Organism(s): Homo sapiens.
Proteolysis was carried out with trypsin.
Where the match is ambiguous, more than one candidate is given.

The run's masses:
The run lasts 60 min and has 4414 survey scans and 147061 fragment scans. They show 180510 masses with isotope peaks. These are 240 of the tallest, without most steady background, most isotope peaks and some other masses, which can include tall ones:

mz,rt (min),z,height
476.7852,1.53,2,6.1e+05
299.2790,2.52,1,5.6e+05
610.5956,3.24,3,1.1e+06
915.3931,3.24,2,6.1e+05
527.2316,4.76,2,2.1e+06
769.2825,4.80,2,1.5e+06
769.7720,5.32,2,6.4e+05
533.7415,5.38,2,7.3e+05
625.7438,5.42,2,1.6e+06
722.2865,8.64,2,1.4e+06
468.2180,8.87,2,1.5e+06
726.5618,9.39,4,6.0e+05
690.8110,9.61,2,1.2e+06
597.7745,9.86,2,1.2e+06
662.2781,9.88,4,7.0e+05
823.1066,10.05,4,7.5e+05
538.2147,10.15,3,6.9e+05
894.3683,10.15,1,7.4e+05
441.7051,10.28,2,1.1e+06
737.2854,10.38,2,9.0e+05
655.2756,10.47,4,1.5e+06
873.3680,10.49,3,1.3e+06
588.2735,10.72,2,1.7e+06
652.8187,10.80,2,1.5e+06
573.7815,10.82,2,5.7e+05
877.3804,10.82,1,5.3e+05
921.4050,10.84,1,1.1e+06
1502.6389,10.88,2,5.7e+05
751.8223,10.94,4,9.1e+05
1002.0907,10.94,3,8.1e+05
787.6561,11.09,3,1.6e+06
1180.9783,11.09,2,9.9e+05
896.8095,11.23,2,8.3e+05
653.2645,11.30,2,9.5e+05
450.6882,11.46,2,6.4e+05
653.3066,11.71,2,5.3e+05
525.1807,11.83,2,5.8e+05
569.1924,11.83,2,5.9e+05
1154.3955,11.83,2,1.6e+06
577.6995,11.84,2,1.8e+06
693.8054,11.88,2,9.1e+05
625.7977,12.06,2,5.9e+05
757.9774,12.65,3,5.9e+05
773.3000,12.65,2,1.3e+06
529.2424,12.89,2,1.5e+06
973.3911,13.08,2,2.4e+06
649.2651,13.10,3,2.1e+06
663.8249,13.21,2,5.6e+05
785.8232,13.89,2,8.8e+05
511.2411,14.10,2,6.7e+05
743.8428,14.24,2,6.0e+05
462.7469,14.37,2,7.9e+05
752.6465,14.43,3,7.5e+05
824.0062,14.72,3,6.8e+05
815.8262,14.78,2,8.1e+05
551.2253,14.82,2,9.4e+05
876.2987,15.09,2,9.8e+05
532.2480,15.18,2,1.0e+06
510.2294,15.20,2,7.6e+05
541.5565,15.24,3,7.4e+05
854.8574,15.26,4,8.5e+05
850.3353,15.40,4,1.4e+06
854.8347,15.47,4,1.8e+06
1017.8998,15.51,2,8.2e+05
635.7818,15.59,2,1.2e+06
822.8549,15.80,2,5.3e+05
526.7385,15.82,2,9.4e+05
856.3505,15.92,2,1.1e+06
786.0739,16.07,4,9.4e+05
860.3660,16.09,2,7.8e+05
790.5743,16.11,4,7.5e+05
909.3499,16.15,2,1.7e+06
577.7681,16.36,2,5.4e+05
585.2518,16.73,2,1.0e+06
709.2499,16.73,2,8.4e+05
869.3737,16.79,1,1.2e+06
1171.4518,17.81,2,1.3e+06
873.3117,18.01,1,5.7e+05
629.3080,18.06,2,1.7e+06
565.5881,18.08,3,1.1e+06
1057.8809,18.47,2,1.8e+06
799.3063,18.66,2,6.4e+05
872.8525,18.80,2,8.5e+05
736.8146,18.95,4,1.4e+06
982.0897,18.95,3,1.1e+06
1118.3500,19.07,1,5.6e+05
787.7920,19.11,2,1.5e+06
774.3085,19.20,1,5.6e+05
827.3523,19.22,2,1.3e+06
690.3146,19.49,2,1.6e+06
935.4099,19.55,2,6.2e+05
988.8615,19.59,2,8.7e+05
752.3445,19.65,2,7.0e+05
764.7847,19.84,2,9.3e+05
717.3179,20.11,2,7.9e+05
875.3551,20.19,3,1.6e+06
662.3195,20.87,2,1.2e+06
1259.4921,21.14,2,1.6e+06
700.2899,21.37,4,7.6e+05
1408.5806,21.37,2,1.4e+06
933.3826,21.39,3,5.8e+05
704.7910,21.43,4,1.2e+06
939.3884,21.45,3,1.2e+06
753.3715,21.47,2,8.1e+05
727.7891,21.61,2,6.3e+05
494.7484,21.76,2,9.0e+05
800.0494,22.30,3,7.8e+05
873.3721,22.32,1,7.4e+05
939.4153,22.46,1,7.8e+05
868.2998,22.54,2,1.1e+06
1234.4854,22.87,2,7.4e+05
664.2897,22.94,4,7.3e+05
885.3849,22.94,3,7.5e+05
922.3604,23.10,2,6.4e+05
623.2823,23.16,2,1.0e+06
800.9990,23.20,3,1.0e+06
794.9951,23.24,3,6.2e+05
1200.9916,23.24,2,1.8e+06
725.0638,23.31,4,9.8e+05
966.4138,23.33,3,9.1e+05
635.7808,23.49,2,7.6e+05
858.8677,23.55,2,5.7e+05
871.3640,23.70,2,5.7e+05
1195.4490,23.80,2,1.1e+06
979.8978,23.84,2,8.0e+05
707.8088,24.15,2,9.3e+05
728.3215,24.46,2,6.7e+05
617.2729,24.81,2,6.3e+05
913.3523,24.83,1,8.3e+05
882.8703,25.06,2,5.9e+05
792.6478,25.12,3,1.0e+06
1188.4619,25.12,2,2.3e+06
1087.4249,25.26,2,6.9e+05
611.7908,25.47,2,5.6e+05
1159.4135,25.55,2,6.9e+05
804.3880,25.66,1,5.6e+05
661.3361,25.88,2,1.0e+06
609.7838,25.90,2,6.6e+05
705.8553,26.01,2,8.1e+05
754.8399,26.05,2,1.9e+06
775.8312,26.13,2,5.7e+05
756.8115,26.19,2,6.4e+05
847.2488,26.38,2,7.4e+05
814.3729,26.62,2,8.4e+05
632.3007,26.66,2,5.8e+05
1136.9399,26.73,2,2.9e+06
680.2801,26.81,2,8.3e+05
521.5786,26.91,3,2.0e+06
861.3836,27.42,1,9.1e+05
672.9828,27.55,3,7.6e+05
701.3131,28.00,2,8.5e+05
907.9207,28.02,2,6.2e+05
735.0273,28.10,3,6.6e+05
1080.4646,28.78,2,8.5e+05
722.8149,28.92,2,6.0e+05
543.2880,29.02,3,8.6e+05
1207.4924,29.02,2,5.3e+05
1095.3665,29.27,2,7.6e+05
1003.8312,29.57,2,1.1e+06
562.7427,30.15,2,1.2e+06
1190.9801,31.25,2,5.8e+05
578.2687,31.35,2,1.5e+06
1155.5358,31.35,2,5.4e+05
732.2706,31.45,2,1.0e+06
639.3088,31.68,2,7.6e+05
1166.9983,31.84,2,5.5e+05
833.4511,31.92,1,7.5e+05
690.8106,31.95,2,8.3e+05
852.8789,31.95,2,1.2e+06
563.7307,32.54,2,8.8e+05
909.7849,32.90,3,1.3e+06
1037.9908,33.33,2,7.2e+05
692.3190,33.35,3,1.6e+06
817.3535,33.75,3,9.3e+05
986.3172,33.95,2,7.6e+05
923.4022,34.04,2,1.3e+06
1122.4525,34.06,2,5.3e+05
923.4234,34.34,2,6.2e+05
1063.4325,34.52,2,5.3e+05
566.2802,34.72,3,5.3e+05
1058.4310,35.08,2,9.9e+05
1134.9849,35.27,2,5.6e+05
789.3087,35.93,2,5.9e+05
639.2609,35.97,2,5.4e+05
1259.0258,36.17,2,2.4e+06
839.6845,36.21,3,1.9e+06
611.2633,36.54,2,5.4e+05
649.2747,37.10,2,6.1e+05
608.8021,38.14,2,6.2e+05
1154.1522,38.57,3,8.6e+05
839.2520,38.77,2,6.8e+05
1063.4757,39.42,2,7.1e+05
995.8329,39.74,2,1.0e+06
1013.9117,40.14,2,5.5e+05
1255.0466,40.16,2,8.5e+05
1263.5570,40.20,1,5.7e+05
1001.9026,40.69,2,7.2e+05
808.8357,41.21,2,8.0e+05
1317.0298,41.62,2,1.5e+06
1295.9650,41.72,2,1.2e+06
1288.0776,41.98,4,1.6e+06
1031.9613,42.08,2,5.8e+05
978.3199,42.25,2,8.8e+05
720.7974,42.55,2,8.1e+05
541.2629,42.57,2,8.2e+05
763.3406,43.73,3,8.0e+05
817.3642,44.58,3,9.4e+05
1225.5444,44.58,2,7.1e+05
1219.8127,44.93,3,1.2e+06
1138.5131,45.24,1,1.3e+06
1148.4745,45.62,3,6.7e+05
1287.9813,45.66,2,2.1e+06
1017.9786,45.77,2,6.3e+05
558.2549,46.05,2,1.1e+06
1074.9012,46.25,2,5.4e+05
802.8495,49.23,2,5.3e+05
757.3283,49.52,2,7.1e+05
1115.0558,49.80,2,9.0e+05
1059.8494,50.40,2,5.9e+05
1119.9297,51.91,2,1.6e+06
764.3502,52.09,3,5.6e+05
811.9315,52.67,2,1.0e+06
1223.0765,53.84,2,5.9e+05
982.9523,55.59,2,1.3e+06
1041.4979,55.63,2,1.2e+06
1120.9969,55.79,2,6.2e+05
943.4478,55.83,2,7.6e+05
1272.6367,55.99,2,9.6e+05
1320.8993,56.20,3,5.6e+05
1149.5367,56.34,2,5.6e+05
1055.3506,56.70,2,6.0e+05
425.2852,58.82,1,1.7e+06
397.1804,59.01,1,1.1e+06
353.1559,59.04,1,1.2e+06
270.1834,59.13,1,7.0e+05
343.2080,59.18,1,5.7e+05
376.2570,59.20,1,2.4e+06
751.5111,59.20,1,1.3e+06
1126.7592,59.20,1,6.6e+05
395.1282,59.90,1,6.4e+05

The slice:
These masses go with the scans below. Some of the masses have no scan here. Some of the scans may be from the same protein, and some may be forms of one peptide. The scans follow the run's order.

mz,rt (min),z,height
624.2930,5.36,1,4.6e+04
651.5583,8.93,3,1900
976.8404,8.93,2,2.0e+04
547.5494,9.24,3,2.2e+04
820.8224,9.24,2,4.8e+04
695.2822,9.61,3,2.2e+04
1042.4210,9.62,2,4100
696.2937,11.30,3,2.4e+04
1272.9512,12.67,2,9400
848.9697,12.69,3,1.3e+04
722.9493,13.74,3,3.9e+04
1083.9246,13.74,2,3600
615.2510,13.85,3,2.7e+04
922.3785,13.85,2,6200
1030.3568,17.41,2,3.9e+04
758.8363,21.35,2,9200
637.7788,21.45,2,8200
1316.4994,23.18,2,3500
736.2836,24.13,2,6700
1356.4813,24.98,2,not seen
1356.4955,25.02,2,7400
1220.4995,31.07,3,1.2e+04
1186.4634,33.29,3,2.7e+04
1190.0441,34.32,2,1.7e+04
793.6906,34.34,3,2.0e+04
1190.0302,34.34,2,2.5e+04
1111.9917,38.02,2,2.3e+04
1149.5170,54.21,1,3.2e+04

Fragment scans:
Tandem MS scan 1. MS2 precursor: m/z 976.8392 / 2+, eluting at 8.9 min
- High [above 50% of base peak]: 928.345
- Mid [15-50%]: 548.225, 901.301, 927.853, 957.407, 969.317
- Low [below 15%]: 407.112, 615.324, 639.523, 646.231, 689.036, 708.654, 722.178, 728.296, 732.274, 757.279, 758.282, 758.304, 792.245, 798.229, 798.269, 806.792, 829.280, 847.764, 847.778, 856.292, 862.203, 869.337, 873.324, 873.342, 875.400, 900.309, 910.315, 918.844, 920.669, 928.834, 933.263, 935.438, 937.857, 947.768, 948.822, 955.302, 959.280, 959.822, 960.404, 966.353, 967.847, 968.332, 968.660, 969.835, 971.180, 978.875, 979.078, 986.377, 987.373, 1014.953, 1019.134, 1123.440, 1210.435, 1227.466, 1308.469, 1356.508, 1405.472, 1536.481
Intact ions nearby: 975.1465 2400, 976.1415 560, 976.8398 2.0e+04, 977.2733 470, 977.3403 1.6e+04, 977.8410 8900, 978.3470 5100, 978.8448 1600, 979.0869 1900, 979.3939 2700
Peptide: GPSQEEEDNHS(+79.97)DEEDR, probable
Protein: Zinc finger CCCH domain-containing protein 18 (ZC3H18, Q86VM9)
Labelled peaks:
548.225 y4
646.231 y5-NH3
732.274 y6-H3PO4
792.245 y12^2+
847.778 y13-NH3^2+
856.292 y13^2+
869.337 y7-H3PO4
927.853 prec-H3PO4^2+
967.847 prec-H2O^2+
968.332 prec-NH3^2+
986.377 b9
987.373 b9 isotope
1123.440 b10
1227.466 y10-H3PO4
1356.508 y11-H3PO4
1405.472 b12

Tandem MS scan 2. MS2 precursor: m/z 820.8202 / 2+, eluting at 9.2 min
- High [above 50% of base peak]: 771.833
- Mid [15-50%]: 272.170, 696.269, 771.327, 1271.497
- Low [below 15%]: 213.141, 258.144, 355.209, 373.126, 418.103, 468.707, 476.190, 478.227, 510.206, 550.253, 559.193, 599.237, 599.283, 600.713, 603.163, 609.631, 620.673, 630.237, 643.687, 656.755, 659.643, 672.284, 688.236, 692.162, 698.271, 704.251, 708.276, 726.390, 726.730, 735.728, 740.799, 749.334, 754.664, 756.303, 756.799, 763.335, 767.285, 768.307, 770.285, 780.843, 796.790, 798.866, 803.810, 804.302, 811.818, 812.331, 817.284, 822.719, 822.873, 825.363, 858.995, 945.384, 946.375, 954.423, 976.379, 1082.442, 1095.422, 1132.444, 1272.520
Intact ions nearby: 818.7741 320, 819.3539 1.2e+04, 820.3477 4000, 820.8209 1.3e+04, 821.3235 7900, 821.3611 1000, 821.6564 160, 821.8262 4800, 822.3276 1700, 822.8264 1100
Peptide: AGAEDDEEKGEGT(+79.97)PR, secure
Protein: Zinc finger CCCH domain-containing protein 18 (ZC3H18, Q86VM9)
Labelled peaks:
258.144 int EK
272.170 y2
355.209 y3-H3PO4
510.206 y4
550.253 y10-H3PO4^2+
559.193 b6
599.237 y10^2+
656.755 y11^2+
672.284 y12-H3PO4^2+
688.236 b7
696.269 y6
726.390 y7-H3PO4
756.799 y13^2+
771.833 prec-H3PO4^2+
811.818 prec-H2O^2+
817.284 b8
945.384 b9
1082.442 y9
1271.497 b13-H3PO4

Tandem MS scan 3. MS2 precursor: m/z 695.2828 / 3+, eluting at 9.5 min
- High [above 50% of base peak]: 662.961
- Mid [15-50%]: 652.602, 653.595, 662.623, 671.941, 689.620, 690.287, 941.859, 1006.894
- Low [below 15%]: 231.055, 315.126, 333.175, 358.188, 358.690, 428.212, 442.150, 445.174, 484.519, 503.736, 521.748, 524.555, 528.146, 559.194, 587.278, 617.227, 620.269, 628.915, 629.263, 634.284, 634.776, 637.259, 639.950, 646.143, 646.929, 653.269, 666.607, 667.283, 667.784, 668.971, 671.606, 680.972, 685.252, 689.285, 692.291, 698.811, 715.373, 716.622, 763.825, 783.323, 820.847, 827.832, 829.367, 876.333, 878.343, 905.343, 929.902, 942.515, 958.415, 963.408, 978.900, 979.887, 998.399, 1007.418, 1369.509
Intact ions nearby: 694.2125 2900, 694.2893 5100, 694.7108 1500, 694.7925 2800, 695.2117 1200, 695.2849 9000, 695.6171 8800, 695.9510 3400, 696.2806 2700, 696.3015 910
Relative to scan 2, the neutral mass is about 443.20 Da heavier. The peaks in common include scan 2's b6. Shifted by that mass, divided by the ion's charge: that scan's y2 to 715.373 (y6 here), y10^2+ to 820.847 (y14^2+ here), y11^2+ to 878.343 (y15^2+ here).
Peptide: AGAEDDEEKGEGT(+79.97)PREEGK, secure
Protein: Zinc finger CCCH domain-containing protein 18 (ZC3H18, Q86VM9)
Labelled peaks:
333.175 y3
358.188 y6^2+
428.212 y8-H3PO4^2+
559.194 b6
628.915 y16^3+
634.284 y11^2+
662.623 prec-H3PO4^3+
671.606 y18^3+
685.252 b13^2+
689.285 prec-H2O^3+
689.620 prec-NH3^3+
690.287 y12-NH3^2+
698.811 y12^2+
715.373 y6
820.847 y14^2+
829.367 y15-H3PO4^2+
876.333 b16^2+
878.343 y15^2+
998.399 y18-NH3^2+
1006.894 y18^2+

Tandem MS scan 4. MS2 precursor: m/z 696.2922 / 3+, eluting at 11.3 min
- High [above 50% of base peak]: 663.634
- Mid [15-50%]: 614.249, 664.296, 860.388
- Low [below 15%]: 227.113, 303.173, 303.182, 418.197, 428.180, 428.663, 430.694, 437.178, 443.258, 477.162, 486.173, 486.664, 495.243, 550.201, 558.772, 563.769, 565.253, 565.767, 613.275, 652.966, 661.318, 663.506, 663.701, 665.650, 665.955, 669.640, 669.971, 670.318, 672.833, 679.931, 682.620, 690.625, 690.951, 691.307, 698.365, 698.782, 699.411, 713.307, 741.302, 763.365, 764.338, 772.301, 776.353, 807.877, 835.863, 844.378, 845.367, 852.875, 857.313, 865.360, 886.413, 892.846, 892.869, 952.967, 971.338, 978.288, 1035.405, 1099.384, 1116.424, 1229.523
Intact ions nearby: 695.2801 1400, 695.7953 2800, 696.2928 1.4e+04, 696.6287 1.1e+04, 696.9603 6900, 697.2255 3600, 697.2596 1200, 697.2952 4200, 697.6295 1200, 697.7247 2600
Peptide: SRS(+79.97)C(+57.02)REDQKPVMDDQR, favoured; S(+79.97)RSC(+57.02)REDQKPVMDDQR, outside chance
The site of the modification is ambiguous.
Protein: HLA class II histocompatibility antigen gamma chain (CD74, P04233)
Labelled peaks (best match):
227.113 b2-NH3
303.173 y2
418.197 y3
428.663 b6^2+
430.694 y7^2+
437.178 b7-H3PO4^2+
477.162 b7-H2O^2+
486.173 b7^2+
550.201 b8^2+
558.772 y9^2+
565.253 b9-H3PO4^2+
614.249 b9^2+
663.634 prec-H3PO4^3+
690.625 prec-NH3^3+
860.388 y7
892.869 b14^2+
971.338 b7
1099.384 b8

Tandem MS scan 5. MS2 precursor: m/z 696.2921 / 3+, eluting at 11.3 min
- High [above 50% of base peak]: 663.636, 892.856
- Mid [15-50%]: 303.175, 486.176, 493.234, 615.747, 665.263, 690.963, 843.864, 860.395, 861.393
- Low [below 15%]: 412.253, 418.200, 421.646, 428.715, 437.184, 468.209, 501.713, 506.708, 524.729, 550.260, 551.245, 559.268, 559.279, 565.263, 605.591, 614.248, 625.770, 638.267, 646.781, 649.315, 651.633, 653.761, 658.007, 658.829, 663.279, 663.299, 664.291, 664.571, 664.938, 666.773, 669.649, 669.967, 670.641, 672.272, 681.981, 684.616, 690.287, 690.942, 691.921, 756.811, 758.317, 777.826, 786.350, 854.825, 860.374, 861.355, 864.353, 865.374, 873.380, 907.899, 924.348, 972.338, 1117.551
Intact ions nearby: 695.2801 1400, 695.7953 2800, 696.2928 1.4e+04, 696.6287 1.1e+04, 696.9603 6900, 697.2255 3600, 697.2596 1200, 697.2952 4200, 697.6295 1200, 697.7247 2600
Peptide: SRS(+79.97)C(+57.02)REDQKPVMDDQR, favoured; S(+79.97)RSC(+57.02)REDQKPVMDDQR, outside chance
The site of the modification is ambiguous.
Protein: HLA class II histocompatibility antigen gamma chain (CD74, P04233)
Labelled peaks (best match):
303.175 y2
418.200 y3
437.184 b7-H3PO4^2+
486.176 b7^2+
550.260 y9-NH3^2+
565.263 b9-H3PO4^2+
614.248 b9^2+
653.761 b10-H2O^2+
663.636 prec-H3PO4^3+
690.287 prec-H2O^3+
777.826 b12^2+
786.350 b13-H3PO4^2+
843.864 b14-H3PO4^2+
860.395 y7
892.856 b14^2+
907.899 b15-H3PO4^2+

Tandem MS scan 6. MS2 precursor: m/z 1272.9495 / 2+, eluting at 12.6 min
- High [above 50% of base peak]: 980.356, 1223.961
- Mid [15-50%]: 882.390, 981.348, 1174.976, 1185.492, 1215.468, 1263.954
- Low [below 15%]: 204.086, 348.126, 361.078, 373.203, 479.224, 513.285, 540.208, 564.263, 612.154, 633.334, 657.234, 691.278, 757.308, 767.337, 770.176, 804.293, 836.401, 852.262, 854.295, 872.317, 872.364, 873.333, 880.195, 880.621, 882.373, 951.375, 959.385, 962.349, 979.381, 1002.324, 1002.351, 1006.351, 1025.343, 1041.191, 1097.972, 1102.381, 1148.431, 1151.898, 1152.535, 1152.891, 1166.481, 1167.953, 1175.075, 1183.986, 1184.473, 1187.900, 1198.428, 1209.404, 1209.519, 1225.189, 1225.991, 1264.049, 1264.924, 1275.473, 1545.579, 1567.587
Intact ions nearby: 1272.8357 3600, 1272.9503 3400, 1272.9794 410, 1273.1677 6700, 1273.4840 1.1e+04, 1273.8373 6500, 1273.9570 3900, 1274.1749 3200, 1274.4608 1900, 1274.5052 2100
Peptide: GPSQEEEDNHS(+79.97)DEEDRAS(+79.97)EPK, probable
Protein: Zinc finger CCCH domain-containing protein 18 (ZC3H18, Q86VM9)
Labelled peaks:
373.203 y3
540.208 y4
757.308 b7
767.337 y6
872.317 b8
882.373 y7
1102.381 b19-H3PO4^2+
1223.961 prec-H3PO4^2+
1263.954 prec-H2O^2+

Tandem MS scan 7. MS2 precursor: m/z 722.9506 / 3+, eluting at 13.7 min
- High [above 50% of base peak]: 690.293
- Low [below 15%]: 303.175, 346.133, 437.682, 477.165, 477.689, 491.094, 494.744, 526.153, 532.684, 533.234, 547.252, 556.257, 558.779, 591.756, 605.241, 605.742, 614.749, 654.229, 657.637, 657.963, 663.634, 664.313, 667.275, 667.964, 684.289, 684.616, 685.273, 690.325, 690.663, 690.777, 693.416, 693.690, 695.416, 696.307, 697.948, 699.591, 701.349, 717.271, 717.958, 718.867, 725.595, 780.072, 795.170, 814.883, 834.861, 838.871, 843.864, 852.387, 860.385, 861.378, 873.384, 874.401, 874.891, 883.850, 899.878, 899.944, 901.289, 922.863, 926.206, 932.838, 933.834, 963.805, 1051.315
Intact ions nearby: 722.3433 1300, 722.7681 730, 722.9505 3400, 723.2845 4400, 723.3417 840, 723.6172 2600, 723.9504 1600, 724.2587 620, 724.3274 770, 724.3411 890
Peptide: S(+79.97)RS(+79.97)C(+57.02)REDQKPVMDDQR, probable
Protein: HLA class II histocompatibility antigen gamma chain (CD74, P04233)
Labelled peaks:
303.175 y2
477.165 b7-H3PO4^2+
491.094 b3
494.744 y8^2+
526.153 b7^2+
533.234 y4
558.779 y9^2+
605.241 b9-H3PO4^2+
605.742 b9-H3PO4^2+ isotope
654.229 b9^2+
690.293 prec-H3PO4^3+
717.271 prec-NH3^3+
838.871 y13^2+
860.385 y7
873.384 y14-H3PO4^2+
883.850 b14-H3PO4^2+
932.838 b14^2+
1051.315 b7

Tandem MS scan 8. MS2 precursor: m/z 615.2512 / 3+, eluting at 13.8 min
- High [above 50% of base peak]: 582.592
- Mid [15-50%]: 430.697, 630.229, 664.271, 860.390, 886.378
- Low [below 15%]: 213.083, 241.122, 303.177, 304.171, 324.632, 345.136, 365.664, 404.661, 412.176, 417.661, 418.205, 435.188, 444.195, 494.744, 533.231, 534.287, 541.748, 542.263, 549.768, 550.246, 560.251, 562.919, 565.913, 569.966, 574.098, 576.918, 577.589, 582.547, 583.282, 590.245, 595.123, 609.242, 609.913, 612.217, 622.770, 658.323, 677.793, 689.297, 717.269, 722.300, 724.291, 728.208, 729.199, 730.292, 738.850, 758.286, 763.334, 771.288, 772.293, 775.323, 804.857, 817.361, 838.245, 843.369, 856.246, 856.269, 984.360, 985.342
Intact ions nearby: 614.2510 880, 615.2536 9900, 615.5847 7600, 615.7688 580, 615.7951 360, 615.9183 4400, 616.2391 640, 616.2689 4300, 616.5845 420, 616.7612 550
Compared with scan 7, the neutral mass is about 323.10 Da lighter. Shared peaks include that scan's y2, y4, y7 and y8^2+. Shifted by that mass, divided by the ion's charge: scan 7's b7 to 728.208 (b5 here), b14^2+ to 771.288 (b12^2+ here).
Peptide: S(+79.97)C(+57.02)REDQKPVMDDQR, secure
Protein: HLA class II histocompatibility antigen gamma chain (CD74, P04233)
Labelled peaks:
303.177 y2
418.205 y3
430.697 y7^2+
494.744 y8^2+
533.231 y4
541.748 b9-H3PO4^2+
549.768 y9-H2O^2+
582.592 prec-H3PO4^3+
609.242 prec-H2O^3+
630.229 b5-H3PO4
664.271 y5
722.300 b12-H3PO4^2+
728.208 b5
758.286 b6-H3PO4
763.334 y6
771.288 b12^2+
838.245 b6-H2O
843.369 y7-NH3
856.269 b6
860.390 y7
886.378 b7-H3PO4
984.360 b7

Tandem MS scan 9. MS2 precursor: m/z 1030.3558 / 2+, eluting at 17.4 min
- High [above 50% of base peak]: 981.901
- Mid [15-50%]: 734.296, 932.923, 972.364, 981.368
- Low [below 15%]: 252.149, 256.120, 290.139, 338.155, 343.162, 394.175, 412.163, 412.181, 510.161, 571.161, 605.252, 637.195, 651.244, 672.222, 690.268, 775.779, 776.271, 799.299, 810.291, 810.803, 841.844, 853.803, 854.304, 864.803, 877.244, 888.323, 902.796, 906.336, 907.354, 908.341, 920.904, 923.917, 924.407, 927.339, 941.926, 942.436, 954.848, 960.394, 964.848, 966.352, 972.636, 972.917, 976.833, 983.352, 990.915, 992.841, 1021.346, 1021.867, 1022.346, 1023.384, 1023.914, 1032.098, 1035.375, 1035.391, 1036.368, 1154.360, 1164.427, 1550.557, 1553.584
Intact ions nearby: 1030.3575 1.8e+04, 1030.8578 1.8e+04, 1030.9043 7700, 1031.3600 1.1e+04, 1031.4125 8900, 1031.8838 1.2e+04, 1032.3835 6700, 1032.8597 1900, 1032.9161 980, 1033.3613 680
Peptide: GPTSS(+79.97)PC(+57.02)EEEGDEGEEDR, probable
Protein: Zinc finger CCCH domain-containing protein 18 (ZC3H18, Q86VM9)
Labelled peaks:
343.162 b4
412.181 b5-H3PO4
510.161 b5
605.252 y5
734.296 y6
775.779 y13^2+
810.291 y14-H3PO4^2+
853.803 y15-H3PO4^2+
854.304 y15-H3PO4^2+ isotope
888.323 y8-H2O
902.796 y15^2+
906.336 y8
927.339 b9-H3PO4
981.368 prec-H3PO4^2+
992.841 y17-H2O^2+
1021.346 prec-H2O^2+
1035.391 y9
1154.360 b10
1164.427 y10
1550.557 y13

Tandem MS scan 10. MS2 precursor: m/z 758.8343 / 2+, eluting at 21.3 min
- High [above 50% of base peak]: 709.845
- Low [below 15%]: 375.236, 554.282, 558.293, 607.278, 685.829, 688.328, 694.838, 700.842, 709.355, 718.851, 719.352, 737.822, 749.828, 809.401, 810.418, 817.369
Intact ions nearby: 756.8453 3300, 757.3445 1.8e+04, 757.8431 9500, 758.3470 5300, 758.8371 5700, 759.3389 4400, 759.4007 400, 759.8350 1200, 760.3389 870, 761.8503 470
Peptide: TSDLRDEAS(+79.97)SVTR, uncertain; TSDLRDEASS(+79.97)VTR, uncertain
The site of the modification is ambiguous.
Protein: Zinc finger CCCH domain-containing protein 18 (ZC3H18, Q86VM9)
Labelled peaks (best match):
375.236 y3
558.293 y10-H3PO4^2+
607.278 y10^2+
688.328 b6
709.845 prec-H3PO4^2+
749.828 prec-H2O^2+
817.369 b7

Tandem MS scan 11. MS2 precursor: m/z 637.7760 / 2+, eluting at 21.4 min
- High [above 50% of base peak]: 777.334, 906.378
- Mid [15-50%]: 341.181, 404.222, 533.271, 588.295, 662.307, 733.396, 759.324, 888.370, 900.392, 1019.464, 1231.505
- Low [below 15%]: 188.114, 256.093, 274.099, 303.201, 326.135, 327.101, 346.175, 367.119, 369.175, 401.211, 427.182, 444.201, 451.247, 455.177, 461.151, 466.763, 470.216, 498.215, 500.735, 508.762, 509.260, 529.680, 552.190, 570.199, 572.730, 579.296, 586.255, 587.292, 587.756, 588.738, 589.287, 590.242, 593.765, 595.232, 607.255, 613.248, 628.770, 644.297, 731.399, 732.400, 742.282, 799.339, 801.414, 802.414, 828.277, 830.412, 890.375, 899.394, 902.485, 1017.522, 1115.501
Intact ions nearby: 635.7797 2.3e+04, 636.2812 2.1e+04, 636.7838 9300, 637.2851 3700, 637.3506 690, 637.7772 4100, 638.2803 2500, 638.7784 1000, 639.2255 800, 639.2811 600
Peptide: AS(-18.01)DLEDEESAAR, favoured; ASD(-18.01)LEDEESAAR, outside chance
The site of the modification is ambiguous.
Protein: Zinc finger CCCH domain-containing protein 18 (ZC3H18, Q86VM9)
Labelled peaks (best match):
256.093 b3
341.181 a4
369.175 b4
404.222 y4
427.182 int S(-18.01)DLE
461.151 int DEES
498.215 b5
533.271 y5
595.232 b6-H2O
613.248 b6
628.770 prec-H2O^2+
644.297 y6-H2O
662.307 y6
742.282 b7
759.324 y7-H2O
777.334 y7
888.370 y8-H2O
906.378 y8
1019.464 y9

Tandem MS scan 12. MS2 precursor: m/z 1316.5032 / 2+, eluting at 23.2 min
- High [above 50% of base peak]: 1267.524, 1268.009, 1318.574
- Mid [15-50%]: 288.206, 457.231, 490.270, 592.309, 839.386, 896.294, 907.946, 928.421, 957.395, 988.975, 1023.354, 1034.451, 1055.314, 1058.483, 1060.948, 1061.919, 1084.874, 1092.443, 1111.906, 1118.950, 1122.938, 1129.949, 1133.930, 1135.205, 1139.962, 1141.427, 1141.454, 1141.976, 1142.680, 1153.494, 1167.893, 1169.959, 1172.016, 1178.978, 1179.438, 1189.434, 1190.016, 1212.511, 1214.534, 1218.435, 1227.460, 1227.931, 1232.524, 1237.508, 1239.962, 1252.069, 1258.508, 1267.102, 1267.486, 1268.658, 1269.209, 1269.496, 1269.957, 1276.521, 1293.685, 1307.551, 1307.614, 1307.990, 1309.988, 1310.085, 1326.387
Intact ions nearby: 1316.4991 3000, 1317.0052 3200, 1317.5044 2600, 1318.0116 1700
Peptide: GPTSS(+79.97)PC(+57.02)EEEGDEGEEDRTSDLR, outside chance; GPTSSPC(+57.02)EEEGDEGEEDRTS(+79.97)DLR, outside chance; GPTSSPC(+57.02)EEEGDEGEEDRT(+79.97)SDLR, outside chance
The site of the modification is ambiguous.
Protein: Zinc finger CCCH domain-containing protein 18 (ZC3H18, Q86VM9), if the peptide is right
Labelled peaks (best match):
288.206 y2
490.270 y4
896.294 b8
1061.919 y18^2+
1139.962 y20-H3PO4^2+
1267.524 prec-H3PO4^2+
1307.990 prec-NH3^2+

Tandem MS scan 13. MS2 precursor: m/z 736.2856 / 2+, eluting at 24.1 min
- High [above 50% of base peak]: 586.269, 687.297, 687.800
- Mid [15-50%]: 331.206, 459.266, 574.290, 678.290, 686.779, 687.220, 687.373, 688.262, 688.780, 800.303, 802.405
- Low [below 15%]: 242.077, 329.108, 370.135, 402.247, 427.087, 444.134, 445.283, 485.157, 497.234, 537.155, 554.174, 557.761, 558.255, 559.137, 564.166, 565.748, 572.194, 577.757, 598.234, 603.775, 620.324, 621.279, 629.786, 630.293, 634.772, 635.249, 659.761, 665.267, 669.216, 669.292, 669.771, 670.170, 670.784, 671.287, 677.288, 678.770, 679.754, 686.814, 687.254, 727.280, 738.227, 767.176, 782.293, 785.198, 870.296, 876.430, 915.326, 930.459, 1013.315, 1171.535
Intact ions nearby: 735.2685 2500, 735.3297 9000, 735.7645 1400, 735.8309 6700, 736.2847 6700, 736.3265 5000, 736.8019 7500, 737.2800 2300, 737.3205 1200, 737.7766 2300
Peptide: DSGS(+79.97)DQDLDGAGVR, secure
Protein: Zinc finger CCCH domain-containing protein 18 (ZC3H18, Q86VM9)
Labelled peaks:
242.077 b3-H2O
329.108 b4-H3PO4
331.206 y3
402.247 y4
427.087 b4
444.134 b5-H3PO4
459.266 y5
557.761 y11-H3PO4^2+
572.194 b6-H3PO4
574.290 y6
586.269 y12-H3PO4^2+
598.234 y11-NH3^2+
629.786 y13-H3PO4^2+
635.249 y12^2+
669.771 y13-H2O^2+
670.170 b6
678.770 y13^2+
687.220 b7-H3PO4
687.297 prec-H3PO4^2+
687.373 y7
687.800 prec-H3PO4^2+ isotope
727.280 prec-H2O^2+
767.176 b7-H2O
785.198 b7
800.303 b8-H3PO4
802.405 y8
915.326 b9-H3PO4
930.459 y9
1013.315 b9
1171.535 y12-H3PO4

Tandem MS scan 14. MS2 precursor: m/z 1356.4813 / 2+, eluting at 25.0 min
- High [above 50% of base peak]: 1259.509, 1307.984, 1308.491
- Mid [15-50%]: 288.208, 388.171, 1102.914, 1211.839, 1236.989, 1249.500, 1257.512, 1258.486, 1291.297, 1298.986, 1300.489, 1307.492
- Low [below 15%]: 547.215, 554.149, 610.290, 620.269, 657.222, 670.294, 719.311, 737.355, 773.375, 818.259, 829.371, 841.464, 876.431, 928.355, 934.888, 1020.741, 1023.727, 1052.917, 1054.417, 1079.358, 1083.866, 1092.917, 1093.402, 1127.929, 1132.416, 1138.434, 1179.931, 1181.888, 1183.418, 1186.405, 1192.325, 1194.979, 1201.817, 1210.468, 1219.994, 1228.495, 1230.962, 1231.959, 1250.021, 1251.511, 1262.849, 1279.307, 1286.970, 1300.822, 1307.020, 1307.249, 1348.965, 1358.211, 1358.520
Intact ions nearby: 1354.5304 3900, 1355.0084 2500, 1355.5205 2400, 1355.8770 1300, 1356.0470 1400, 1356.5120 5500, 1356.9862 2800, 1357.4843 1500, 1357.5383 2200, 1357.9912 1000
Peptide: GPTSS(+79.97)PC(+57.02)EEEGDEGEEDRTS(+79.97)DLR, uncertain; GPTS(+79.97)SPC(+57.02)EEEGDEGEEDRTS(+79.97)DLR, outside chance; GPTSS(+79.97)PC(+57.02)EEEGDEGEEDRT(+79.97)SDLR, outside chance
The site of the modification is ambiguous.
Protein: Zinc finger CCCH domain-containing protein 18 (ZC3H18, Q86VM9), if the peptide is right
Labelled peaks (best match):
288.208 y2
1052.917 y18-H3PO4^2+
1054.417 y8-NH3
1092.917 y18-H2O^2+
1093.402 y18-NH3^2+
1179.931 y20-H3PO4^2+
1257.512 y10
1307.492 prec-H3PO4^2+
1307.984 prec-H3PO4^2+ isotope
1308.491 prec-H3PO4^2+ 2nd isotope

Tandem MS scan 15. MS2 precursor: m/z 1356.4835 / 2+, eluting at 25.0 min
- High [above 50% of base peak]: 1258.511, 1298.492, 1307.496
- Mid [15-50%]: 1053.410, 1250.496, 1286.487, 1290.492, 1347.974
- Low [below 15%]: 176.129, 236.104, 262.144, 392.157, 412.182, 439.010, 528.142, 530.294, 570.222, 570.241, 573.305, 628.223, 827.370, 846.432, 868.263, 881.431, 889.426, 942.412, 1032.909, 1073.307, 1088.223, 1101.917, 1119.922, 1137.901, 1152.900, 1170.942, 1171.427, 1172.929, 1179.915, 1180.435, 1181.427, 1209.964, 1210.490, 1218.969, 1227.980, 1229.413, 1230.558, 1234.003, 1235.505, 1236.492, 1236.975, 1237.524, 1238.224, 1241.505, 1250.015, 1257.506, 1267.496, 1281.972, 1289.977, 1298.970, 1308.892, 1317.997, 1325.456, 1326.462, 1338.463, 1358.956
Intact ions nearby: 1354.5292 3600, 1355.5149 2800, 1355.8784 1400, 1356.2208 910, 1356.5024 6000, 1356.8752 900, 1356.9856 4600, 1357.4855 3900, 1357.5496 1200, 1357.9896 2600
Peptide: GPTSS(+79.97)PC(+57.02)EEEGDEGEEDRTS(+79.97)DLR, favoured; GPTSS(+79.97)PC(+57.02)EEEGDEGEEDRT(+79.97)SDLR, outside chance
The site of the modification is ambiguous.
Protein: Zinc finger CCCH domain-containing protein 18 (ZC3H18, Q86VM9), if the peptide is right
Labelled peaks (best match):
412.182 b5-H3PO4
570.222 y4
573.305 y5-H3PO4
827.370 y6
942.412 y7
1101.917 y18^2+
1179.915 y20-H3PO4^2+
1257.506 y10
1307.496 prec-H3PO4^2+
1347.974 prec-NH3^2+

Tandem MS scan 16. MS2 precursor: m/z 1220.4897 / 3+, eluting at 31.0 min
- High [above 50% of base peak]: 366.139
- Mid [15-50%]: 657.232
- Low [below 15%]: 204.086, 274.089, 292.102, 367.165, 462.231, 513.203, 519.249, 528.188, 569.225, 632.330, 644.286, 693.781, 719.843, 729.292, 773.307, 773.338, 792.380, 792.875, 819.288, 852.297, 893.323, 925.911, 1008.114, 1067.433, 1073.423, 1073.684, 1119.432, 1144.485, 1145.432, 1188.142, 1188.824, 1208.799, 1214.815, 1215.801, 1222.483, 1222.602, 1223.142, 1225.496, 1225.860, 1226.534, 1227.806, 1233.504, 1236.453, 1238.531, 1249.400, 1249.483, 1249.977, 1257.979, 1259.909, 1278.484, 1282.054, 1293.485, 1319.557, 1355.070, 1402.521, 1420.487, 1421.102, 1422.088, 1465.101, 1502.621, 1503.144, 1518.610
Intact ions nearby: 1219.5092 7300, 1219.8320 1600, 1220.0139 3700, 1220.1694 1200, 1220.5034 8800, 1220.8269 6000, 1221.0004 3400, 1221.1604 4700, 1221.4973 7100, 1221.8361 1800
Peptide: EEGSQLENGEAPEENENEESAGTDS(+79.97)GQELGSEAR via the M+1 peak, favoured; EEGSQLENGEAPEENENEESAGT(+79.97)DSGQELGSEAR via the M+1 peak, outside chance
The site of the modification is ambiguous.
Protein: Zinc finger and BTB domain-containing protein 17 (ZBTB17, Q13105)
Labelled peaks (best match):
462.231 y4
513.203 b5-H2O
519.249 y5
632.330 y6
644.286 b6
693.781 y13^2+
729.292 y14^2+
773.338 b7
893.323 y17-NH3^2+
1073.423 b10
1144.485 b11
1249.483 y23-NH3^2+
1249.977 y23-NH3^2+ isotope
1257.979 y23^2+
1293.485 y24^2+

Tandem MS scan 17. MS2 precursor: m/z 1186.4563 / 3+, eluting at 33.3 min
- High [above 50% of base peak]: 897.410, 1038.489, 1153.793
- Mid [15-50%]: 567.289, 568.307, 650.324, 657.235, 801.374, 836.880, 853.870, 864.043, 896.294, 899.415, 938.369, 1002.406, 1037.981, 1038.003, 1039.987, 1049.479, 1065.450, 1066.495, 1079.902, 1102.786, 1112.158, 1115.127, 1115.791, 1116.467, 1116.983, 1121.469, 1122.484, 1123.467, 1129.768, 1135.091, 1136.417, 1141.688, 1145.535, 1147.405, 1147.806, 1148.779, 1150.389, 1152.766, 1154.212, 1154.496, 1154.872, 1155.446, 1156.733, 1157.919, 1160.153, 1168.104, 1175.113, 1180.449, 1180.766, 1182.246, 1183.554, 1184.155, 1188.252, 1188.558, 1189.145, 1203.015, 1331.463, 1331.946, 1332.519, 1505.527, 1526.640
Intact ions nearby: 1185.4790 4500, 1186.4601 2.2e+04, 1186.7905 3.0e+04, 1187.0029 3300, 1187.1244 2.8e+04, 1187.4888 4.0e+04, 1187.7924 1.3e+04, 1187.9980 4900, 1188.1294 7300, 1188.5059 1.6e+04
Peptide: GPTSS(+79.97)PC(+57.02)EEEGDEGEEDRTSDLRDEAS(+79.97)SVTR, outside chance; GPTSS(+79.97)PC(+57.02)EEEGDEGEEDRTSDLRDEASS(+79.97)VTR, outside chance; GPTSS(+79.97)PC(+57.02)EEEGDEGEEDRTSDLRDEASSVT(+79.97)R, outside chance
The site of the modification is ambiguous.
Protein: Zinc finger CCCH domain-containing protein 18 (ZC3H18, Q86VM9), if the peptide is right
Labelled peaks (best match):
836.880 y14^2+
896.294 b8
1116.467 y19^2+
1135.091 y29^3+
1153.793 prec-H3PO4^3+
1180.449 prec-H2O^3+
1180.766 prec-NH3^3+

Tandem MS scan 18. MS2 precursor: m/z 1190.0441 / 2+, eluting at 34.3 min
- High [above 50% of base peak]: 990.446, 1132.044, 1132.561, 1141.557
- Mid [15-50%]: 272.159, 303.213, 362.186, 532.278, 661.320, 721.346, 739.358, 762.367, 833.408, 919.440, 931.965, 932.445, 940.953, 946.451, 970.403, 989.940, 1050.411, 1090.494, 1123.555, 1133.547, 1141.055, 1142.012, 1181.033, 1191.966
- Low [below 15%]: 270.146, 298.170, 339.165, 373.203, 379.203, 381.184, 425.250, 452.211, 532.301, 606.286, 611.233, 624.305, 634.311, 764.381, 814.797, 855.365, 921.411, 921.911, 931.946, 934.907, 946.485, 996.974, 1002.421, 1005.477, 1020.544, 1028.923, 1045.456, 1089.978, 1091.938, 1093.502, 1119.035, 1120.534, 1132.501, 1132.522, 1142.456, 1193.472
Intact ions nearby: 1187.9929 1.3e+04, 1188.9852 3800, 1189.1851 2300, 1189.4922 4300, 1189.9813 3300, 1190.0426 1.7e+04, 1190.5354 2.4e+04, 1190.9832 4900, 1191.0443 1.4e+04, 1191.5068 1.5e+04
Peptide: SLAEPATS(+79.97)PGGNAEALATEGGDKR, favoured; SLAEPAT(+79.97)SPGGNAEALATEGGDKR, outside chance
The site of the modification is ambiguous.
Protein: Zinc finger and BTB domain-containing protein 17 (ZBTB17, Q13105)
Labelled peaks (best match):
272.159 b3
303.213 y2
532.278 y5
661.320 y6
739.358 b8-H3PO4
762.367 y7
833.408 y8
855.365 y17^2+
940.953 y20-H3PO4^2+
946.485 y9
989.940 y20^2+
1005.477 y21-H3PO4^2+
1045.456 y21-H2O^2+
1089.978 y22^2+
1141.055 prec-H3PO4^2+
1141.557 prec-H3PO4^2+ isotope
1181.033 prec-H2O^2+

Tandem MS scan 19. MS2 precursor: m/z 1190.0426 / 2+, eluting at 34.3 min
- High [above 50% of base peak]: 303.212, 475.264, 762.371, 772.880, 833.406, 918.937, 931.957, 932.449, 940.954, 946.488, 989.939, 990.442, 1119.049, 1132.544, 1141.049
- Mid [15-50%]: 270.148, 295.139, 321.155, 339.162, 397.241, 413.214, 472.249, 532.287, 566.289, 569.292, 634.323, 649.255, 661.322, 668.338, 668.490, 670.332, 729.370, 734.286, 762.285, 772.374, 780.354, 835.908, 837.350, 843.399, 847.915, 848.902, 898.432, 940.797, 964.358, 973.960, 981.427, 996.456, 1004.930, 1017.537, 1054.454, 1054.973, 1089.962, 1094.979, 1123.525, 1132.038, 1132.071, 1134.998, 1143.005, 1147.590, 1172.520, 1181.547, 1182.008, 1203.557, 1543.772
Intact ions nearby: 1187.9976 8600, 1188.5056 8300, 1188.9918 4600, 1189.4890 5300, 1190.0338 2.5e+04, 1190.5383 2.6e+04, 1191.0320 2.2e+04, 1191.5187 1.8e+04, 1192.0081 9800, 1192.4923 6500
Peptide: SLAEPATS(+79.97)PGGNAEALATEGGDKR, probable; SLAEPAT(+79.97)SPGGNAEALATEGGDKR, outside chance
The site of the modification is ambiguous.
Protein: Zinc finger and BTB domain-containing protein 17 (ZBTB17, Q13105)
Labelled peaks (best match):
303.212 y2
475.264 y4
532.287 y5
569.292 b6
661.322 y6
670.332 b7
762.371 y7
833.406 y8
837.350 b8
940.954 y20-H3PO4^2+
946.488 y9
981.427 y20-NH3^2+
989.939 y20^2+
990.442 y20^2+ isotope
1017.537 y10
1054.454 y21^2+
1089.962 y22^2+
1141.049 prec-H3PO4^2+
1181.547 prec-NH3^2+

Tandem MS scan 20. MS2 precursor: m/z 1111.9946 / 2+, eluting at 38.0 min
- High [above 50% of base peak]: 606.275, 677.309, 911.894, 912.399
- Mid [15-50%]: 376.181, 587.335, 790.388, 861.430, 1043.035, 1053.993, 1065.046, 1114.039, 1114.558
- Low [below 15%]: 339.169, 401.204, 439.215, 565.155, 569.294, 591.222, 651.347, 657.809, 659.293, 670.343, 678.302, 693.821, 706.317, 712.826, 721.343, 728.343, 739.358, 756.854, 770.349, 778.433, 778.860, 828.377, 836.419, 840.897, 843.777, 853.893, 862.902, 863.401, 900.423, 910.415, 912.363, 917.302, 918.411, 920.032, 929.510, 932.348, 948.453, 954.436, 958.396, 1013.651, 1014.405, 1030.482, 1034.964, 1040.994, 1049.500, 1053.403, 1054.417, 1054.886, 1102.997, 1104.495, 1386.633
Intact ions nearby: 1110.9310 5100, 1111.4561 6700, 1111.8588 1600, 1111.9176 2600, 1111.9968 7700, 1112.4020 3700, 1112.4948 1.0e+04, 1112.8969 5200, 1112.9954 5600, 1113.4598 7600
Relative to scan 19, this peptide measures about 156.10 Da lighter. The peaks in common include scan 19's b6 and b7. Shifted by that mass: scan 19's y5 to 376.181 (y4 here), y7 to 606.275 (y6 here), y8 to 677.309 (y7 here), y9 to 790.388 (y8 here), y10 to 861.430 (y9 here).
Peptide: SLAEPATS(+79.97)PGGNAEALATEGGDK, probable
Protein: Zinc finger and BTB domain-containing protein 17 (ZBTB17, Q13105)
Labelled peaks:
376.181 y4
401.204 b4
569.294 b6
606.275 y6
659.293 y7-H2O
670.343 b7
677.309 y7
693.821 y15^2+
728.343 y16-H3PO4^2+
739.358 b8-H3PO4
778.860 y17-H3PO4^2+
790.388 y8
836.419 b9-H3PO4
861.430 y9
862.902 y19-H3PO4^2+
863.401 y19-H3PO4^2+ isotope
911.894 y19^2+
912.399 y19^2+ isotope
1102.997 prec-H2O^2+
1386.633 y15

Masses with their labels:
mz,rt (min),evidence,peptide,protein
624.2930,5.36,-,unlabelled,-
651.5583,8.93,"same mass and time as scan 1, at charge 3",GPSQEEEDNHS(+79.97)DEEDR,ZC3H18
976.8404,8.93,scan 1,GPSQEEEDNHS(+79.97)DEEDR,ZC3H18
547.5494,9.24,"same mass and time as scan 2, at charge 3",AGAEDDEEKGEGT(+79.97)PR,ZC3H18
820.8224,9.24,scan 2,AGAEDDEEKGEGT(+79.97)PR,ZC3H18
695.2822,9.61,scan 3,AGAEDDEEKGEGT(+79.97)PREEGK,ZC3H18
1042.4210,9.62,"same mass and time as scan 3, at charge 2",AGAEDDEEKGEGT(+79.97)PREEGK,ZC3H18
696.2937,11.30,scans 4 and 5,SRS(+79.97)C(+57.02)REDQKPVMDDQR (site uncertain),CD74
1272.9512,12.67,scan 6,GPSQEEEDNHS(+79.97)DEEDRAS(+79.97)EPK,ZC3H18
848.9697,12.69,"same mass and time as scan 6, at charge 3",GPSQEEEDNHS(+79.97)DEEDRAS(+79.97)EPK,ZC3H18
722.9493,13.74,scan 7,S(+79.97)RS(+79.97)C(+57.02)REDQKPVMDDQR,CD74
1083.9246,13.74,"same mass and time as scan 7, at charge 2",S(+79.97)RS(+79.97)C(+57.02)REDQKPVMDDQR,CD74
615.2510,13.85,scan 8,S(+79.97)C(+57.02)REDQKPVMDDQR,CD74
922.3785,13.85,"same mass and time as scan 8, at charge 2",S(+79.97)C(+57.02)REDQKPVMDDQR,CD74
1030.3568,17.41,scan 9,GPTSS(+79.97)PC(+57.02)EEEGDEGEEDR,ZC3H18
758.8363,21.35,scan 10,TSDLRDEAS(+79.97)SVTR (site uncertain),ZC3H18
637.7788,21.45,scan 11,AS(-18.01)DLEDEESAAR (site uncertain),ZC3H18
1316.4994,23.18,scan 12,GPTSS(+79.97)PC(+57.02)EEEGDEGEEDRTSDLR (only a guess),"ZC3H18, if the peptide is right"
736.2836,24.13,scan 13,DSGS(+79.97)DQDLDGAGVR,ZC3H18
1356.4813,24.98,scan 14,GPTSS(+79.97)PC(+57.02)EEEGDEGEEDRTS(+79.97)DLR (only a guess),"ZC3H18, if the peptide is right"
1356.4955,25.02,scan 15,GPTSS(+79.97)PC(+57.02)EEEGDEGEEDRTS(+79.97)DLR (uncertain),"ZC3H18, if the peptide is right"
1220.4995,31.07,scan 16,EEGSQLENGEAPEENENEESAGTDS(+79.97)GQELGSEAR via the M+1 peak (site uncertain),ZBTB17
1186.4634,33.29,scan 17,GPTSS(+79.97)PC(+57.02)EEEGDEGEEDRTSDLRDEAS(+79.97)SVTR (only a guess),"ZC3H18, if the peptide is right"
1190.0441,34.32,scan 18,SLAEPATS(+79.97)PGGNAEALATEGGDKR (site uncertain),ZBTB17
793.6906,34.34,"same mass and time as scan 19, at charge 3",SLAEPATS(+79.97)PGGNAEALATEGGDKR (site uncertain),ZBTB17
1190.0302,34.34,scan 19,SLAEPATS(+79.97)PGGNAEALATEGGDKR (site uncertain),ZBTB17
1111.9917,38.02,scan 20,SLAEPATS(+79.97)PGGNAEALATEGGDK,ZBTB17
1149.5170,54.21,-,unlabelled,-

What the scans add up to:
- Scans 1, 2, 3, 6, 9, 10, 11 and 13: 8 peptides of Zinc finger CCCH domain-containing protein 18 (ZC3H18, Q86VM9). These scans cover residues 31-77, 91-121 and 150-168 of its 953 residues. Scans 12, 14, 15 and 17 may belong here too.
- Scans 4, 5, 7 and 8: 2 peptides of HLA class II histocompatibility antigen gamma chain (CD74, P04233). These scans cover residues 6-21 of its 296 residues.
- Scans 16, 18, 19 and 20: 3 peptides of Zinc finger and BTB domain-containing protein 17 (ZBTB17, Q13105). These scans cover residues 113-136 and 252-285 of its 803 residues.